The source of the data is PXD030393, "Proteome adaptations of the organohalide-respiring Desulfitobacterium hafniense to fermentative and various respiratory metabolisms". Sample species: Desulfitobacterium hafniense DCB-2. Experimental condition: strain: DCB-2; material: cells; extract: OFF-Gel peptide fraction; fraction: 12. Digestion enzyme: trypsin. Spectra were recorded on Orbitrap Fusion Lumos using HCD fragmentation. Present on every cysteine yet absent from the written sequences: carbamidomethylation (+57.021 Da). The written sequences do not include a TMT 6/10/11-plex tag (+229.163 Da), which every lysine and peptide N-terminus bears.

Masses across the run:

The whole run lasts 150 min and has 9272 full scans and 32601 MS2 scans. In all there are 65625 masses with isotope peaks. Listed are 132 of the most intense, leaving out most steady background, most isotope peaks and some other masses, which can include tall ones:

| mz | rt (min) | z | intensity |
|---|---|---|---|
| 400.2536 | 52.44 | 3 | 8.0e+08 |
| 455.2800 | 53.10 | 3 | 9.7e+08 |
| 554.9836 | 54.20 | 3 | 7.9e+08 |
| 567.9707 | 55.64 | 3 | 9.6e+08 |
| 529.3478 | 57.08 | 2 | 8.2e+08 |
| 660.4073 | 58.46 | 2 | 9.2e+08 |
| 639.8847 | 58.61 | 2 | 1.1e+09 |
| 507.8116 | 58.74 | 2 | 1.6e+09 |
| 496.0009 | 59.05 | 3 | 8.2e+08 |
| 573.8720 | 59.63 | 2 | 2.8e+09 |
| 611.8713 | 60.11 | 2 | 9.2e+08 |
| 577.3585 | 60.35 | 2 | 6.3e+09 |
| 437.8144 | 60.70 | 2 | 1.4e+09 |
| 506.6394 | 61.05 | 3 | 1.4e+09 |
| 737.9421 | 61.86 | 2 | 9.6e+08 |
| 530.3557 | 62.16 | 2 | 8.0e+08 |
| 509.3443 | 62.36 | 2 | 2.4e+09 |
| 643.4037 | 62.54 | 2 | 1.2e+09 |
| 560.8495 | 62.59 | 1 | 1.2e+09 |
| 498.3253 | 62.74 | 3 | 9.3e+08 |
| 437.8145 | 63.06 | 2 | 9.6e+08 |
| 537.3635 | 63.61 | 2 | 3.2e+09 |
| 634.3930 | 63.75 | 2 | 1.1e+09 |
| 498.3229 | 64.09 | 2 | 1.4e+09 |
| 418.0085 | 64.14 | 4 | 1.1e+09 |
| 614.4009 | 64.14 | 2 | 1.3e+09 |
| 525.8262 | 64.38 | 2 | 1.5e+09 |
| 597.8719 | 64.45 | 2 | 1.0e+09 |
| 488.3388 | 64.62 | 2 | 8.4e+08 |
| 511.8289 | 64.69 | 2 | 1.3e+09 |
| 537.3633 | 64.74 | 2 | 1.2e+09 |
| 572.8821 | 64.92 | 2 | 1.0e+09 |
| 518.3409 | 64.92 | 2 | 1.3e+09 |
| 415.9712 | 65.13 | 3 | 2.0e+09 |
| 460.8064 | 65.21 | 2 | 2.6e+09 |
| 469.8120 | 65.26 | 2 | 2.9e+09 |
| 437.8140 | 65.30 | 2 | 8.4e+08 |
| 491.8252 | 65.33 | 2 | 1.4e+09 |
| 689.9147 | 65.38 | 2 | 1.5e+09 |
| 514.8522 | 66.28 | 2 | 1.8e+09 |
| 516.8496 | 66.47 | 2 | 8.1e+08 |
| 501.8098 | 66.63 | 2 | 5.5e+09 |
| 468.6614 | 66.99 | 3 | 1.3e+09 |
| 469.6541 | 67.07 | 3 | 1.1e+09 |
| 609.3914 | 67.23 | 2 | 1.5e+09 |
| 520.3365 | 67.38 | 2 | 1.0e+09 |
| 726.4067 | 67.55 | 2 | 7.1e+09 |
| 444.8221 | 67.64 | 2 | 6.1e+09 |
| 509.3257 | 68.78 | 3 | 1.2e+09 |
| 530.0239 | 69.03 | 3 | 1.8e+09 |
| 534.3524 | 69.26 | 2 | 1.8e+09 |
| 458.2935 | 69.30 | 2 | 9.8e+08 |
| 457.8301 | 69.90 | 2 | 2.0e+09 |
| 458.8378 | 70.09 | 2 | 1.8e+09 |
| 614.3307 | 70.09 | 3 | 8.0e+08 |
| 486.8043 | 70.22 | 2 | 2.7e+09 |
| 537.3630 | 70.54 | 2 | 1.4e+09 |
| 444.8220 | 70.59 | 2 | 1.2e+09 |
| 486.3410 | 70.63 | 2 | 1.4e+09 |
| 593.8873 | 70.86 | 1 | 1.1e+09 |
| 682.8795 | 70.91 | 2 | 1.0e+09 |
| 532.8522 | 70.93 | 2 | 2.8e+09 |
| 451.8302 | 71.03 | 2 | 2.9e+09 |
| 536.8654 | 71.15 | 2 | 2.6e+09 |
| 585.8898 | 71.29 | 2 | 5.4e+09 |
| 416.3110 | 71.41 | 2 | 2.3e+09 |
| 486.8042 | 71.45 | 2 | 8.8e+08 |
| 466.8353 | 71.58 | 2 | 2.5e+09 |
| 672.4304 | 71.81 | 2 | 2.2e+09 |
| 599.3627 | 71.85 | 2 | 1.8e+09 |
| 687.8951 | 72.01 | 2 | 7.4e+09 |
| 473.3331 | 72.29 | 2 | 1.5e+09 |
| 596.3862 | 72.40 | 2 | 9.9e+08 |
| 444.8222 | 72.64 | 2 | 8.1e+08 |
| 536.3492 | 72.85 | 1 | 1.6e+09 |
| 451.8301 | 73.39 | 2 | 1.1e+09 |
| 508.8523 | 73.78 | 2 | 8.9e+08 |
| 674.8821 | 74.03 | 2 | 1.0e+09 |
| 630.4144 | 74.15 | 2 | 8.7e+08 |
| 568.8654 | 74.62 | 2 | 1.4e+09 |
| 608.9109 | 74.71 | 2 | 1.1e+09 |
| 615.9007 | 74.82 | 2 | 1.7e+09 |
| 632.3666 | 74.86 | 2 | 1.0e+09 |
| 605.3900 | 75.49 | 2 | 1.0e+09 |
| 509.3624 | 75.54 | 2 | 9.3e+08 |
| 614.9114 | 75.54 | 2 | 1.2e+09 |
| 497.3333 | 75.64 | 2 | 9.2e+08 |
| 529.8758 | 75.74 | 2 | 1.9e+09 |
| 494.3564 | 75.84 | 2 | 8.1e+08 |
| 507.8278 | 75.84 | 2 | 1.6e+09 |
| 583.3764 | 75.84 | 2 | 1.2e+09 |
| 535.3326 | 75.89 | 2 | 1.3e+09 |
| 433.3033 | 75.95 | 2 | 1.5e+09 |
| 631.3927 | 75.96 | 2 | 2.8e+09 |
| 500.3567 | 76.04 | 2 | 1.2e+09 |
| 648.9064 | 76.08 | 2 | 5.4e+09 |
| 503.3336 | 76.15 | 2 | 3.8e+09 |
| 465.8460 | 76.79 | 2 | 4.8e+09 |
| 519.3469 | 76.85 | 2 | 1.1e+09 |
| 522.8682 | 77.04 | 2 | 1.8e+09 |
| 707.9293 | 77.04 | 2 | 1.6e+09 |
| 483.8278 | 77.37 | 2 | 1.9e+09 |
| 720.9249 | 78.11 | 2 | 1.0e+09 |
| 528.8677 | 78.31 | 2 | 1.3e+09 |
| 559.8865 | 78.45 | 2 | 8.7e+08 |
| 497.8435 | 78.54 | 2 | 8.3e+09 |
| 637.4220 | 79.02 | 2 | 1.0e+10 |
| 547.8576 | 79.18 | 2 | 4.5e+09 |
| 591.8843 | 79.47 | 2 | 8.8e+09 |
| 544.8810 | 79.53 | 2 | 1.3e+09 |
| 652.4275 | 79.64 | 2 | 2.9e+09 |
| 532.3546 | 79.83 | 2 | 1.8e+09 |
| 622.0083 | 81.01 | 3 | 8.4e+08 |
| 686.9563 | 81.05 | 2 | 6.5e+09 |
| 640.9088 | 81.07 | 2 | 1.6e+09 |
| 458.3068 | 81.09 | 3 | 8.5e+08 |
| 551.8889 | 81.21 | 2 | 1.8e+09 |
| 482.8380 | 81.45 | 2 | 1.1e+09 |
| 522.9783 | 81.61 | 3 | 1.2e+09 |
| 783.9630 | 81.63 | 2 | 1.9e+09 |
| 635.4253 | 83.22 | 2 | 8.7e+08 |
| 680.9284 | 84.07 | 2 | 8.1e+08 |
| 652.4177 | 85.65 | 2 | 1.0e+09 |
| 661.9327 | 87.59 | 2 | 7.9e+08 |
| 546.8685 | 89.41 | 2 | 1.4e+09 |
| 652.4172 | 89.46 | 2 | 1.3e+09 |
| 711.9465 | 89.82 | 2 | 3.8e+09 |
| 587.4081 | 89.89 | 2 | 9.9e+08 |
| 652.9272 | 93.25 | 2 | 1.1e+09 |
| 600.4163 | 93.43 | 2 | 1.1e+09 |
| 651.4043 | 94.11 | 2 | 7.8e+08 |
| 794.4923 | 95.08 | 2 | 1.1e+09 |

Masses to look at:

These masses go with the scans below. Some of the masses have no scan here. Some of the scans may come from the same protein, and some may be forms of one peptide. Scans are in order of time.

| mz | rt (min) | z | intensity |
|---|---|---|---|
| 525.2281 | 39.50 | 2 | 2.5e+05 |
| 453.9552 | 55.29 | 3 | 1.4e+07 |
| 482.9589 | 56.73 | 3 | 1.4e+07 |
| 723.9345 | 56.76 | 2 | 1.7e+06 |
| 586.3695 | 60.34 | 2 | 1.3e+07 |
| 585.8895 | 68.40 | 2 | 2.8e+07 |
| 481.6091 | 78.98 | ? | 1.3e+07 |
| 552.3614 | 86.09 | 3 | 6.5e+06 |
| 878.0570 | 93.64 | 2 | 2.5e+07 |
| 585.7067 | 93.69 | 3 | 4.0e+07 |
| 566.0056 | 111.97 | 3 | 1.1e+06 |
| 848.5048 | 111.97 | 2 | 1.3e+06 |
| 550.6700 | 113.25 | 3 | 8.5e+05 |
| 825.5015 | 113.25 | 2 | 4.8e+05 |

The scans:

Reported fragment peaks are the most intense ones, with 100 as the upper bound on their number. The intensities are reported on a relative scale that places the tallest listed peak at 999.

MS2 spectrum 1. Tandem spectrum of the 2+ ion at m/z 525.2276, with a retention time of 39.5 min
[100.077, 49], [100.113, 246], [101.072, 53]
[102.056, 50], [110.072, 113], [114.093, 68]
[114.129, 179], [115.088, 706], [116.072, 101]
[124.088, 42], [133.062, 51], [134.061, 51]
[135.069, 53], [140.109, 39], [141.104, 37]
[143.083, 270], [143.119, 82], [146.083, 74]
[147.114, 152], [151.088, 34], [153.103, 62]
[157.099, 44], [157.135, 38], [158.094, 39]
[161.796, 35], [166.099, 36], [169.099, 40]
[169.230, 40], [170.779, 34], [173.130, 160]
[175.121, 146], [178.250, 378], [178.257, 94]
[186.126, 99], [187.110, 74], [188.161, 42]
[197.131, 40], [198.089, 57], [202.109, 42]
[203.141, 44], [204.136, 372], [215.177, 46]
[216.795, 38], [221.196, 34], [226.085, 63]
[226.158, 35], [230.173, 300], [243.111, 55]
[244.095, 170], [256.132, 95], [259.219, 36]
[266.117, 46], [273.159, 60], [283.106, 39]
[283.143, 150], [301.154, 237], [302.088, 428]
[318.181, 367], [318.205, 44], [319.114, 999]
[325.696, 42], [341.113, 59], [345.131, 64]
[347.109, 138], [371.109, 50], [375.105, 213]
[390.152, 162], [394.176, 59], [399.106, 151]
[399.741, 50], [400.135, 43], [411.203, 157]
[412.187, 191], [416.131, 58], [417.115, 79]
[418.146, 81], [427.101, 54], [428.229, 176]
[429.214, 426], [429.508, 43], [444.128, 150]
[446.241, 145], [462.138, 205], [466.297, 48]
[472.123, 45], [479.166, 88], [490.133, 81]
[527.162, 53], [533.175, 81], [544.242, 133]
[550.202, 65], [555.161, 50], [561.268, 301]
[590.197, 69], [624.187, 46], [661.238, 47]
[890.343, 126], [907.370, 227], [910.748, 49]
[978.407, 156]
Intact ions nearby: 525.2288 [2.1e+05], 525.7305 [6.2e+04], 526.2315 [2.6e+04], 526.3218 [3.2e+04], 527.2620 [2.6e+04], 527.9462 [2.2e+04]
Shortlist: unidentified

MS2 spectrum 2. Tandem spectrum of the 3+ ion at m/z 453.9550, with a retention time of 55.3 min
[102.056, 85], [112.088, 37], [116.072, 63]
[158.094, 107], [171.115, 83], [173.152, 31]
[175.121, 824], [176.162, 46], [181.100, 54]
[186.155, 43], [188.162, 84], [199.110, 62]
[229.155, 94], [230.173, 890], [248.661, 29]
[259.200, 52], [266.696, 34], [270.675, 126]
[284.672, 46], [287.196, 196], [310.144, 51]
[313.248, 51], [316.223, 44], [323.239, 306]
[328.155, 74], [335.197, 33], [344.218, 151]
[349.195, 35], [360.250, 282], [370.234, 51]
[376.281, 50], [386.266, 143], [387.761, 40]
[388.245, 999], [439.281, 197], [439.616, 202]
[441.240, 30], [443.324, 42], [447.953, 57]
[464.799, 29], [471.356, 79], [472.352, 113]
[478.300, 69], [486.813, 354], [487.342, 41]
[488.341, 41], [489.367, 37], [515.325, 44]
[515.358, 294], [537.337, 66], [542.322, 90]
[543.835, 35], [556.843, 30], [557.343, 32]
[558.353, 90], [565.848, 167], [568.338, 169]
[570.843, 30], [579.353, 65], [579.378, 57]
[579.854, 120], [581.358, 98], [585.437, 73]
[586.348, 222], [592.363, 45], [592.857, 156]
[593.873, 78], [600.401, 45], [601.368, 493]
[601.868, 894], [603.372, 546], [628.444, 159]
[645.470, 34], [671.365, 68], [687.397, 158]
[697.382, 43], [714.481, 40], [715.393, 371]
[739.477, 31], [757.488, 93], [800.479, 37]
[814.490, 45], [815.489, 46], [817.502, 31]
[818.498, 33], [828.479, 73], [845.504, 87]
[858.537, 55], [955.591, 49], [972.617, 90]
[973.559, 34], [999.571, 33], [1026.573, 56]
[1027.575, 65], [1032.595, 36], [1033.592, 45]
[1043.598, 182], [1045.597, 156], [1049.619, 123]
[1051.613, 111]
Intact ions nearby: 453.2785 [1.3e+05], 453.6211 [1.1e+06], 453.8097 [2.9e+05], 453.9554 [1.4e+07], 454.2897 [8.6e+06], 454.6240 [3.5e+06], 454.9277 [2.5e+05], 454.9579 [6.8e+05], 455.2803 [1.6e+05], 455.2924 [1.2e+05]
Shortlist:
1) GTPTELKR	99%
Fragment assignments:
- imm. E, 102.056
- imm. R-NH3, 112.088
- y1-NH3, 158.094
- y1, 175.121
- tag ion, 230.173
- a1, 259.200
- y2^2+, 266.696
- b1, 287.196
- internal PTE-H2O, 310.144
- y3^2+, 323.239
- internal PTE, 328.155
- a2, 360.250
- b2-H2O, 370.234
- y4^2+, 387.761
- b2, 388.245
- internal PTEL, 441.240
- p-H2O^3+, 447.953
- y6-NH3^2+, 478.300
- y6^2+, 486.813
- y2-NH3, 515.358
- y7^2+, 537.337
- a4, 558.353
- b4-H2O, 568.338
- b4, 586.348
- internal ELK, 600.401
- y3-NH3, 628.444
- y3, 645.470
- a5, 687.397
- b5-H2O, 697.382
- b5, 715.393
- y4-NH3, 757.488
- a6, 800.479
- b6, 828.479
- y5-NH3, 858.537
- y6-NH3, 955.591
- y6, 972.617

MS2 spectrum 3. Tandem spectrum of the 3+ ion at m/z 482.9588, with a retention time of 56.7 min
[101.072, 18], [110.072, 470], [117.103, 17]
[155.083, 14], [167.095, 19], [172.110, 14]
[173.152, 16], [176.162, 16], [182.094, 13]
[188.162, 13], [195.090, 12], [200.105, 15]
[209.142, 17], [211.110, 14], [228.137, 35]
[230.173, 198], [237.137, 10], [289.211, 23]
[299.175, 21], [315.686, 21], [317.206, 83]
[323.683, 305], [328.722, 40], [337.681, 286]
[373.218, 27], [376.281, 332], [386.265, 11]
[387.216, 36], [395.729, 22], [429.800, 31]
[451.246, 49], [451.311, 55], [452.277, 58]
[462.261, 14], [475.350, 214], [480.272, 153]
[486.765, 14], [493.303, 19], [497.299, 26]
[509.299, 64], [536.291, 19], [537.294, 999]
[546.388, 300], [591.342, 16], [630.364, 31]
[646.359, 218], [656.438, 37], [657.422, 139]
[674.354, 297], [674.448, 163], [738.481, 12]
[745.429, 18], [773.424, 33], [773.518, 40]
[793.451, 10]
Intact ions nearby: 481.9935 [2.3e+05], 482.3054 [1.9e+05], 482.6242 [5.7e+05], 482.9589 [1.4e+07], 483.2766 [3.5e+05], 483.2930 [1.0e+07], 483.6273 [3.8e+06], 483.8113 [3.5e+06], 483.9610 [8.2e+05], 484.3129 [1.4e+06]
Shortlist:
1) SYGHVQAVK	99%
Fragment assignments:
- imm. Q, 101.072
- imm. H, 110.072
- internal GH-CO, 167.095
- internal QA-CO, 172.110
- internal GH, 195.090
- internal QA, 200.105
- internal HV-CO, 209.142
- internal VQ, 228.137
- tag ion, 230.173
- internal HV, 237.137
- a1, 289.211
- internal VQA, 299.175
- b1, 317.206
- b4^2+, 337.681
- y1, 376.281
- b5^2+, 387.216
- b6^2+, 451.246
- a2, 452.277
- b2-H2O, 462.261
- y2, 475.350
- b2, 480.272
- b7^2+, 486.765
- a3, 509.299
- b3, 537.294
- y3, 546.388
- a4, 646.359
- y4-H2O, 656.438
- y4-NH3, 657.422
- b4, 674.354
- y4, 674.448
- a5, 745.429
- b5, 773.424
- y5, 773.518

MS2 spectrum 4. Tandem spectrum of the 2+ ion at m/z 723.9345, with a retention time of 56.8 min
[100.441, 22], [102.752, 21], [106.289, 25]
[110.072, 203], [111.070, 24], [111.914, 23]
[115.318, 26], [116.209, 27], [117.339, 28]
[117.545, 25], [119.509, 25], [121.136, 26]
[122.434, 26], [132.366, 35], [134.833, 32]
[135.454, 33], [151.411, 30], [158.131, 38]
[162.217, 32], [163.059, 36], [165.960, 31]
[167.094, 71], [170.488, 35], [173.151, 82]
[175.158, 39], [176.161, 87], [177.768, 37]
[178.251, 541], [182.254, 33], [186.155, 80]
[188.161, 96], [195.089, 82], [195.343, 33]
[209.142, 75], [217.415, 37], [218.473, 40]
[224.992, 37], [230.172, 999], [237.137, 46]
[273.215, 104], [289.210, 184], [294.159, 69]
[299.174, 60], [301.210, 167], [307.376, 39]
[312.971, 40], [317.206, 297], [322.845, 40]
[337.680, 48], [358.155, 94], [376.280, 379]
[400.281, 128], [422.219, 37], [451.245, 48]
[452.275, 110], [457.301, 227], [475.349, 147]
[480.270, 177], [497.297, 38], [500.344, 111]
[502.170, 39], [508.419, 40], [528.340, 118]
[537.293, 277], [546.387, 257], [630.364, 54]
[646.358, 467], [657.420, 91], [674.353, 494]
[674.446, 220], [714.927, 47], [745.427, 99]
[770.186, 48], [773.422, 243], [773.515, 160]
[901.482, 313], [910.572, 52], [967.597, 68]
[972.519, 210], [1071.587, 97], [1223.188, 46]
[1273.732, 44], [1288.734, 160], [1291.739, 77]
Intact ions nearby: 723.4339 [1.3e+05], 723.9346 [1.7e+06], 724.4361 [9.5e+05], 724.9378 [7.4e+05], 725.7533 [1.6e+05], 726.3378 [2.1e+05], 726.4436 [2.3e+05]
The same neutral mass as scan 3, at another charge and at about the same time. Recurring here: that scan's b4^2+, b5, b6^2+, y1, y2, y3, y4 and y5.
Shortlist:
1) SYGHVQAVK	99%
Fragment assignments:
- imm. H, 110.072
- internal GH-CO, 167.094
- internal GH, 195.089
- internal HV-CO, 209.142
- tag ion, 230.172
- internal HV, 237.137
- a1, 289.210
- internal GHV, 294.159
- internal VQA, 299.174
- b1, 317.206
- b4^2+, 337.680
- internal YGH, 358.155
- y1, 376.280
- internal GHVQ, 422.219
- b6^2+, 451.245
- a2, 452.275
- y2, 475.349
- b2, 480.270
- b3, 537.293
- y3, 546.387
- a4, 646.358
- y4-NH3, 657.420
- b4, 674.353
- y4, 674.446
- p-H2O^2+, 714.927
- a5, 745.427
- b5, 773.422
- y5, 773.515
- b6, 901.482
- y6, 910.572
- y7, 967.597
- b7, 972.519
- b8, 1071.587

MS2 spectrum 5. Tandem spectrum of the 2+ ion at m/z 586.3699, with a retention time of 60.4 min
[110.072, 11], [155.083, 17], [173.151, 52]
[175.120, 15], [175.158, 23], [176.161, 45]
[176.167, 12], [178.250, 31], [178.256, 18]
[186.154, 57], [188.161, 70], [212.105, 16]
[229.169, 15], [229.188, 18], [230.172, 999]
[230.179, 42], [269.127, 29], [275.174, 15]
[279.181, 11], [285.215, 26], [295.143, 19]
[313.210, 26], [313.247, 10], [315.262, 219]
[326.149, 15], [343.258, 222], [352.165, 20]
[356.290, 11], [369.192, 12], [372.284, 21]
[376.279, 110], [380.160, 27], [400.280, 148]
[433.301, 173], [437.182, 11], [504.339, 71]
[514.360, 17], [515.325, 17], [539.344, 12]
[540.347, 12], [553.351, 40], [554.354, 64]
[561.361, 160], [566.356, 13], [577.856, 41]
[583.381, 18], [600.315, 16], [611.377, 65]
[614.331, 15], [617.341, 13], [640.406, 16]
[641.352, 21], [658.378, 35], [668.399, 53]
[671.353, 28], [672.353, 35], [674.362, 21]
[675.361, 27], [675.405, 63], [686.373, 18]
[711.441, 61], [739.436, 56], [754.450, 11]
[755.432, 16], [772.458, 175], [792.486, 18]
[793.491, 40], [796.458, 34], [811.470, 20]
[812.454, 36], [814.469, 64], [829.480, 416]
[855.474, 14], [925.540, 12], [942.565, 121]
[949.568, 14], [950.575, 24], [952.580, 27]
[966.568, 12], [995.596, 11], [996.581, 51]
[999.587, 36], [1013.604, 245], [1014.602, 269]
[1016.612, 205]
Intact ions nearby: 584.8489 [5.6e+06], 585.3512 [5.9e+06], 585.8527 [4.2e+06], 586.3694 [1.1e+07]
Shortlist:
1) LGPNGAGK	50%
2) IGPNGAGK	50%
The sequence fits with Ile and with Leu.
Fragment assignments, taking the likeliest candidate:
- tag ion, 230.172
- internal GPN, 269.127
- a1, 315.262
- internal GPNG, 326.149
- b1, 343.258
- a2, 372.284
- y1, 376.279
- b2, 400.280
- y2, 433.301
- y3, 504.339
- y4, 561.361
- p-NH3^2+, 577.856
- a4, 583.381
- b4, 611.377
- a5, 640.406
- y5-NH3, 658.378
- b5, 668.399
- y5, 675.405
- a6, 711.441
- b6, 739.436
- y6-NH3, 755.432
- y6, 772.458
- b7, 796.458
- y7-NH3, 812.454
- y7, 829.480

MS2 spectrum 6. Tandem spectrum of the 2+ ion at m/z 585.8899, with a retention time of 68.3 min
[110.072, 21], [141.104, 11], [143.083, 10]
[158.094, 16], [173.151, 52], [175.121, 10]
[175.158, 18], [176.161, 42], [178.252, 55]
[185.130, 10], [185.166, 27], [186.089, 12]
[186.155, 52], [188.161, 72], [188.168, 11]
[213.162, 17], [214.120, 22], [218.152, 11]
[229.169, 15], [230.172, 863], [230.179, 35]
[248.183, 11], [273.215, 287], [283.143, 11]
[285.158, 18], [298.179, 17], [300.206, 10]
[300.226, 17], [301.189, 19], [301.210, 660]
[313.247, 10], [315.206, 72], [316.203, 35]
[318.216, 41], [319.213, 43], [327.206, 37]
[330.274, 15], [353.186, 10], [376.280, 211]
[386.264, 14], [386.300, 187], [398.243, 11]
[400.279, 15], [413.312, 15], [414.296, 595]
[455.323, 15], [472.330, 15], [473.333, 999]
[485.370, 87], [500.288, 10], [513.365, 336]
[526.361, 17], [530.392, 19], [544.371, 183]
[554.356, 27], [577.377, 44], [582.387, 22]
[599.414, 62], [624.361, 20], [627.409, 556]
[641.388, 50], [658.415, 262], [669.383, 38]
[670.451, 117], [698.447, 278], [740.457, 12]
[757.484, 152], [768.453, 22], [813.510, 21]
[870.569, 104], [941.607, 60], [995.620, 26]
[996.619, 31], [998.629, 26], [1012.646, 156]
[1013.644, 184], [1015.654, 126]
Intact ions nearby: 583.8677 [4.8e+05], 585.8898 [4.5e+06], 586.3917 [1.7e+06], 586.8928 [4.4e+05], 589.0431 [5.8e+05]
Shortlist:
1) ALVNAPK	95%
Fragment assignments:
- internal NA-CO, 158.094
- internal LV-CO, 185.166
- internal NA, 186.089
- internal LV, 213.162
- internal VN, 214.120
- tag ion, 230.172
- a1, 273.215
- internal NAP, 283.143
- internal VNA, 285.158
- b1, 301.210
- internal LVN, 327.206
- y1, 376.280
- a2, 386.300
- internal LVNA, 398.243
- b2, 414.296
- y2-H2O, 455.323
- y2, 473.333
- a3, 485.370
- b3, 513.365
- y3-H2O, 526.361
- y3, 544.371
- p-NH3^2+, 577.377
- a4, 599.414
- b4, 627.409
- y4-NH3, 641.388
- y4, 658.415
- a5, 670.451
- b5, 698.447
- y5-NH3, 740.457
- y5, 757.484
- y6, 870.569

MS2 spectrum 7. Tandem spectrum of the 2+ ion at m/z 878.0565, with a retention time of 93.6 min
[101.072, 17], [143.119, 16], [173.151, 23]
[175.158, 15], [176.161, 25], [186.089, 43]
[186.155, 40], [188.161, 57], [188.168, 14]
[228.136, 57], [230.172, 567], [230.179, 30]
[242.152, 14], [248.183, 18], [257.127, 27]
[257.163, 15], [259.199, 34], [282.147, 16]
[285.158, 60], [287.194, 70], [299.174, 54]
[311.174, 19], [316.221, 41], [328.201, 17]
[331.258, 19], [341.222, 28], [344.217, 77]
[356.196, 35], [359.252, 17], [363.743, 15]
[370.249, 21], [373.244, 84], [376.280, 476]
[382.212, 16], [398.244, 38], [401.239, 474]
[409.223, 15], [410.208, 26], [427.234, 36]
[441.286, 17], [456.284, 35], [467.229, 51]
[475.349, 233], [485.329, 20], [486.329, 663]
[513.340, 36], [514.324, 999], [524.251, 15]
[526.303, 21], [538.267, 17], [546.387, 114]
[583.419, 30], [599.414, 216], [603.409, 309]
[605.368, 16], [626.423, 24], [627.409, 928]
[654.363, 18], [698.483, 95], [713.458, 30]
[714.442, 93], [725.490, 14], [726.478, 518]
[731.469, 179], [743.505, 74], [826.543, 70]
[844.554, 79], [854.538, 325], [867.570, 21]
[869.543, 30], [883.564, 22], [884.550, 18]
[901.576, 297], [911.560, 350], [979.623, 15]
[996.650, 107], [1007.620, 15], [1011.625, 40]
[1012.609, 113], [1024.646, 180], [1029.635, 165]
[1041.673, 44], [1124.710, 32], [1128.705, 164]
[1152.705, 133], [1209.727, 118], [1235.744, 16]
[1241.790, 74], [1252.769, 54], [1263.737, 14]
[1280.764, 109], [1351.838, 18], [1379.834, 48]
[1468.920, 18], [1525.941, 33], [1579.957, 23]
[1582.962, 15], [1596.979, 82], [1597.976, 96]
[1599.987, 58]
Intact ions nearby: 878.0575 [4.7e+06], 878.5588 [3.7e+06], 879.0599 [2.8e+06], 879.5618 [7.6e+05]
Shortlist:
1) GGGIIVQGLQGAVK	99%
Fragment assignments:
- imm. Q, 101.072
- internal QG, 186.089
- internal VQ, 228.136
- tag ion, 230.172
- internal LQ, 242.152
- internal QGA, 257.127
- a1, 259.199
- internal VQG, 285.158
- b1, 287.194
- internal QGL, 299.174
- a2, 316.221
- internal IVQ, 341.222
- b2, 344.217
- internal GLQG, 356.196
- y1-NH3, 359.252
- a3, 373.244
- y1, 376.280
- internal IVQG, 398.244
- b3, 401.239
- internal QGLQ, 427.234
- y2, 475.349
- a4, 486.329
- b4, 514.324
- y3, 546.387
- a5, 599.414
- y4, 603.409
- b5, 627.409
- a6, 698.483
- y5-NH3, 714.442
- b6, 726.478
- y5, 731.469
- a7, 826.543
- y6, 844.554
- b7, 854.538
- p-NH3^2+, 869.543
- a8, 883.564
- y7-NH3, 884.550
- y7, 901.576
- b8, 911.560
- a9, 996.650
- b9-NH3, 1007.620
- y8-NH3, 1012.609
- b9, 1024.646
- y8, 1029.635
- a10, 1124.710
- y9, 1128.705
- b10, 1152.705
- b11, 1209.727
- y10, 1241.790
- a12, 1252.769
- b12-NH3, 1263.737
- b12, 1280.764
- a13, 1351.838
- b13, 1379.834
- y13, 1468.920

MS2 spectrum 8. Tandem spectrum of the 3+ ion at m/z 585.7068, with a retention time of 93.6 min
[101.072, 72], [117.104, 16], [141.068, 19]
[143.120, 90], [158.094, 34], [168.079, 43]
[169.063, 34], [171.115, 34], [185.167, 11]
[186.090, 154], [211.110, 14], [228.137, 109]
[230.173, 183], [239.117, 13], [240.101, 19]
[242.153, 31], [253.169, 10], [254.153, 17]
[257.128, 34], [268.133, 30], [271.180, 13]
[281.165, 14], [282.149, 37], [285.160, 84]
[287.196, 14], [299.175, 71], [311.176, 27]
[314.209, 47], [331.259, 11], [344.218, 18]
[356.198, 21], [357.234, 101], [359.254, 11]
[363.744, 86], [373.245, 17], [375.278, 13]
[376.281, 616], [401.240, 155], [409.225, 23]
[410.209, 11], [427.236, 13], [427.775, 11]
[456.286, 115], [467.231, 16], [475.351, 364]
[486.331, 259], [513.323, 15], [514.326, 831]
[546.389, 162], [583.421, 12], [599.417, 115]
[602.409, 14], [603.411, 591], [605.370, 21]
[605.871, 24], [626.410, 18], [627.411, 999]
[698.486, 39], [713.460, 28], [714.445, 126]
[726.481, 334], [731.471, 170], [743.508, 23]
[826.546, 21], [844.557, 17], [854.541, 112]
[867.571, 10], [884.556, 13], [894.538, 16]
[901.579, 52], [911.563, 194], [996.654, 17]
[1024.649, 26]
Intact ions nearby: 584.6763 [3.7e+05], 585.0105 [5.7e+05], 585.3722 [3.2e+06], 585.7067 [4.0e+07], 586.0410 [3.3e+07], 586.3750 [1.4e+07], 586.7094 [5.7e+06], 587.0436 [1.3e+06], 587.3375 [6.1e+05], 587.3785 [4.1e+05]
The same neutral mass as scan 7, in a different charge state and at about the same time. Shared peaks include scan 7's b9, y1, y2, y3, y4, y5, y6 and y7.
Shortlist:
1) GGGIIVQGLQGAVK	99%
Fragment assignments:
- imm. Q, 101.072
- internal GI-CO, 143.120
- internal QG-CO, 158.094
- internal GI, 171.115
- internal QG, 186.090
- internal VQ, 228.137
- tag ion, 230.173
- internal LQ, 242.153
- internal QGA, 257.128
- internal VQG, 285.160
- b1, 287.196
- internal QGL, 299.175
- b2, 344.218
- internal GLQG, 356.198
- y1-NH3, 359.254
- a3, 373.245
- y1, 376.281
- b3, 401.240
- internal QGLQ, 427.236
- y2, 475.351
- a4, 486.331
- b4, 514.326
- y3, 546.389
- a5, 599.417
- y4, 603.411
- b5, 627.411
- a6, 698.486
- y5-NH3, 714.445
- b6, 726.481
- y5, 731.471
- a7, 826.546
- y6, 844.557
- b7, 854.541
- y7-NH3, 884.556
- b8-NH3, 894.538
- y7, 901.579
- b8, 911.563
- a9, 996.654
- b9, 1024.649

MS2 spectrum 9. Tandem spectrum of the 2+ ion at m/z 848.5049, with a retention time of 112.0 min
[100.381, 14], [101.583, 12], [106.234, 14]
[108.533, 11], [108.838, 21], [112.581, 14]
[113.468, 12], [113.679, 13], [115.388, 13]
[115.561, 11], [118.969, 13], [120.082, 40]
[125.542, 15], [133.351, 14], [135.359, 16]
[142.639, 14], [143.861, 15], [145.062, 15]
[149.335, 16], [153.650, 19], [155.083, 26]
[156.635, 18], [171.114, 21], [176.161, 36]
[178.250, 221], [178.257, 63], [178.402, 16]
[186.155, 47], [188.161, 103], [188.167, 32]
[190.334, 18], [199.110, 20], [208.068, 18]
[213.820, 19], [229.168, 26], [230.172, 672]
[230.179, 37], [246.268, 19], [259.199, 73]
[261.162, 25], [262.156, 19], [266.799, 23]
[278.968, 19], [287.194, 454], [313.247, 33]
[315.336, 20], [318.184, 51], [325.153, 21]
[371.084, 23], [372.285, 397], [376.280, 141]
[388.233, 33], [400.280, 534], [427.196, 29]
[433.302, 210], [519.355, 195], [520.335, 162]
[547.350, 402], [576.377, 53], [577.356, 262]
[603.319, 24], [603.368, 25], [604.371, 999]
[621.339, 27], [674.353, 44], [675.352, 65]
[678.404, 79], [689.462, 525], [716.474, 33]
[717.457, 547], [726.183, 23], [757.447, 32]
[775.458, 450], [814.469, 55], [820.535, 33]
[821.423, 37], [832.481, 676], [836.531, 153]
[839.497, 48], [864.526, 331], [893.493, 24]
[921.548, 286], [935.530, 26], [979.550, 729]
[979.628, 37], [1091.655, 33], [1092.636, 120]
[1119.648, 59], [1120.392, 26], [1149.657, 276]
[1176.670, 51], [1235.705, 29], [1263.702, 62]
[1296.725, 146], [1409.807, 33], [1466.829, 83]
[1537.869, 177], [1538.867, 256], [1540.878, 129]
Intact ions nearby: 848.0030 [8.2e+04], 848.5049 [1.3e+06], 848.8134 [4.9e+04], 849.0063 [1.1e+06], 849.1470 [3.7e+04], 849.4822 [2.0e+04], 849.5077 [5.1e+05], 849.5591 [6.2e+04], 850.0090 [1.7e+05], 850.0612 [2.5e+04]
Shortlist:
1) GLFGIFGPTGSGK	99%
Fragment assignments:
- imm. F, 120.082
- internal GS, 145.062
- internal GP, 155.083
- internal GI, 171.114
- internal PT, 199.110
- tag ion, 230.172
- a1, 259.199
- internal LF, 261.162
- b1, 287.194
- internal LFG, 318.184
- a2, 372.285
- y1, 376.280
- y6^2+, 388.233
- b2, 400.280
- y2, 433.302
- a3, 519.355
- y3, 520.335
- b3, 547.350
- a4, 576.377
- y4, 577.356
- b4, 604.371
- y5, 678.404
- a5, 689.462
- b5, 717.457
- y6-H2O, 757.447
- y6, 775.458
- y7-H2O, 814.469
- y7, 832.481
- a6, 836.531
- p-H2O^2+, 839.497
- b6, 864.526
- b7, 921.548
- y8, 979.550
- a9, 1091.655
- y9, 1092.636
- b9, 1119.648
- y10, 1149.657
- b10, 1176.670
- a11, 1235.705
- b11, 1263.702
- y11, 1296.725
- y12, 1409.807

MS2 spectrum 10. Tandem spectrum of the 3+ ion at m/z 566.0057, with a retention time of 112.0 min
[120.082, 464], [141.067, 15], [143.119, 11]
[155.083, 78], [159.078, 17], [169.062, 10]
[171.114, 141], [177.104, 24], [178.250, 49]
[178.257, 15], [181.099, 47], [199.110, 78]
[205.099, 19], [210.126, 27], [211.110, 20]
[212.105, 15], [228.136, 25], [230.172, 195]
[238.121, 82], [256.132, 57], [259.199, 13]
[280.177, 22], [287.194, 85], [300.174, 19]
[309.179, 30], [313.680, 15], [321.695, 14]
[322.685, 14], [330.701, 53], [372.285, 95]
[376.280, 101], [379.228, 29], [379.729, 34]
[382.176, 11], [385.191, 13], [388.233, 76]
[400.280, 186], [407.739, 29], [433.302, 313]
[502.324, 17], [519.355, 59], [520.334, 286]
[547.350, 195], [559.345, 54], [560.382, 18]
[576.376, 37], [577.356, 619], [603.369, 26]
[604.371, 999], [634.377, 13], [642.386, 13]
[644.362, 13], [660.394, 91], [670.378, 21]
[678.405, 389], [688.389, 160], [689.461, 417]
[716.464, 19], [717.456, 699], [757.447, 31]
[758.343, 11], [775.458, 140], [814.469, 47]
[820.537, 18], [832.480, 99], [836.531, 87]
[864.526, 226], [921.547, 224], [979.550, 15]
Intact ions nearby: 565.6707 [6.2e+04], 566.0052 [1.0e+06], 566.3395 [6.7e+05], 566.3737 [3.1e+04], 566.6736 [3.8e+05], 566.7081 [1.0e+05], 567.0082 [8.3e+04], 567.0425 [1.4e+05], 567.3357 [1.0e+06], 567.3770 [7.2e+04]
Same neutral mass as scan 9, at another charge and at about the same time. Recurring here: scan 9's y2, y3, y4, y5, y6, y6^2+, y7 and y8.
Shortlist:
1) GLFGIFGPTGSGK	99%
Fragment assignments:
- imm. F, 120.082
- internal TG-H2O, 141.067
- internal GI-CO, 143.119
- internal GP, 155.083
- internal TG, 159.078
- internal GI, 171.114
- internal FG-CO, 177.104
- internal PT-H2O, 181.099
- internal PT, 199.110
- internal FG, 205.099
- tag ion, 230.172
- internal GPT-H2O, 238.121
- internal GPT, 256.132
- a1, 259.199
- y4-H2O^2+, 280.177
- b1, 287.194
- y5-H2O^2+, 330.701
- a2, 372.285
- y1, 376.280
- y6-H2O^2+, 379.228
- y6^2+, 388.233
- b2, 400.280
- y7-H2O^2+, 407.739
- y2, 433.302
- y3-H2O, 502.324
- a3, 519.355
- y3, 520.334
- b3, 547.350
- y4-H2O, 559.345
- a4, 576.376
- y4, 577.356
- b4, 604.371
- y5-H2O, 660.394
- y5, 678.405
- a5, 689.461
- b5, 717.456
- y6-H2O, 757.447
- y6, 775.458
- y7-H2O, 814.469
- y7, 832.480
- a6, 836.531
- b6, 864.526
- b7, 921.547
- y8, 979.550

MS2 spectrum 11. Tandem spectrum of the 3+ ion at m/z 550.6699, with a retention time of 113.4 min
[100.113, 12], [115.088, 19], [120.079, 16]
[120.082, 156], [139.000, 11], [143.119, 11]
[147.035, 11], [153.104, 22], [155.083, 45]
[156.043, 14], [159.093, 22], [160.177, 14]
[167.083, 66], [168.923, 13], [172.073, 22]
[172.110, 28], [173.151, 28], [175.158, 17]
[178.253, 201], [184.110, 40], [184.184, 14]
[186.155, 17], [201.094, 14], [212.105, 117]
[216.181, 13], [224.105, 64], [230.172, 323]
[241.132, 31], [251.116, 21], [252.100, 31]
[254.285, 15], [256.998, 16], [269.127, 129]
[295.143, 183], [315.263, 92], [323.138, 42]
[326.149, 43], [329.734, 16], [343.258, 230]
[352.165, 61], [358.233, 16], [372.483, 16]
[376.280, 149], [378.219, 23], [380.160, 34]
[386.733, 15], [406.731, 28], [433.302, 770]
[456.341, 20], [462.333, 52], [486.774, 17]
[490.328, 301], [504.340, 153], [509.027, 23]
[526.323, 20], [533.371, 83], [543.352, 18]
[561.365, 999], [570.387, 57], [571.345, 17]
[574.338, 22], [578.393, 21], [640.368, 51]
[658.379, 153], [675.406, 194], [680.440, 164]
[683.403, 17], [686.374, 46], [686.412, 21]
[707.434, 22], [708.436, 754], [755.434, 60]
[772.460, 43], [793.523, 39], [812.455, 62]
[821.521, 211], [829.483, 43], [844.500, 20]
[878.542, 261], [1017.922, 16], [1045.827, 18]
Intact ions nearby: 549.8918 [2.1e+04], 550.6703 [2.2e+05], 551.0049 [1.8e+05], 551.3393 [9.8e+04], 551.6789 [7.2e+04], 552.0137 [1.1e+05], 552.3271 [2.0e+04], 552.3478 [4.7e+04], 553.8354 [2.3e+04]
Shortlist:
1) LFAFLGPNGAGK	99%
Fragment assignments:
- imm. F, 120.082
- internal GP, 155.083
- internal NG, 172.073
- internal PN-CO, 184.110
- internal PN, 212.105
- tag ion, 230.172
- internal GPN, 269.127
- a1, 315.263
- internal GPNG, 326.149
- b1, 343.258
- y1, 376.280
- y6-NH3^2+, 378.219
- y6^2+, 386.733
- y7-NH3^2+, 406.731
- y2, 433.302
- a2, 462.333
- b2, 490.328
- y3, 504.340
- a3, 533.371
- b3-H2O, 543.352
- b3, 561.365
- y5-NH3, 658.379
- y5, 675.406
- a4, 680.440
- b4, 708.436
- y6-NH3, 755.434
- y6, 772.460
- a5, 793.523
- y7-NH3, 812.455
- b5, 821.521
- y7, 829.483
- b6, 878.542

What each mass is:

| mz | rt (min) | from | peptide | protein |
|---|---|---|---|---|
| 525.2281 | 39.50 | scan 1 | unlabelled | - |
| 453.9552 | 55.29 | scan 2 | GTPTELKR | ABC transporter related (B8G1K4) |
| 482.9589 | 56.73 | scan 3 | SYGHVQAVK | ABC transporter related (B8G1K4) |
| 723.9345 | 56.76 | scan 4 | SYGHVQAVK | ABC transporter related (B8G1K4) |
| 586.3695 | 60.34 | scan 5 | LGPNGAGK (I or L uncertain) | ABC transporter related (B8G1K4) |
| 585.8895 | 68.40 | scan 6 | ALVNAPK | ABC transporter related (B8G1K4) |
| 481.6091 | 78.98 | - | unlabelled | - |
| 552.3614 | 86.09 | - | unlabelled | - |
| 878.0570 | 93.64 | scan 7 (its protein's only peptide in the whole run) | GGGIIVQGLQGAVK | Anti-sigma factor antagonist (B8FVN4) (rests on one peptide) |
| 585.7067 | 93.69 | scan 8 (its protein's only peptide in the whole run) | GGGIIVQGLQGAVK | Anti-sigma factor antagonist (B8FVN4) (rests on one peptide) |
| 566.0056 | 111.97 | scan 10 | GLFGIFGPTGSGK | Nuclease SbcCD subunit C (B8FW38) |
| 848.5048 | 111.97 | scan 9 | GLFGIFGPTGSGK | Nuclease SbcCD subunit C (B8FW38) |
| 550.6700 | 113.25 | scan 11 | LFAFLGPNGAGK | ABC transporter related (B8G1K4) |
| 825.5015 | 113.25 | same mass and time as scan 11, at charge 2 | LFAFLGPNGAGK | ABC transporter related (B8G1K4) |

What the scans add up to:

- Scans 2, 3, 4, 5, 6 and 11: 5 peptides of ABC transporter related (Dhaf_3238, B8G1K4). These scans cover residues 13-21, 32-43, 149-155 and 217-224 of its 304 residues.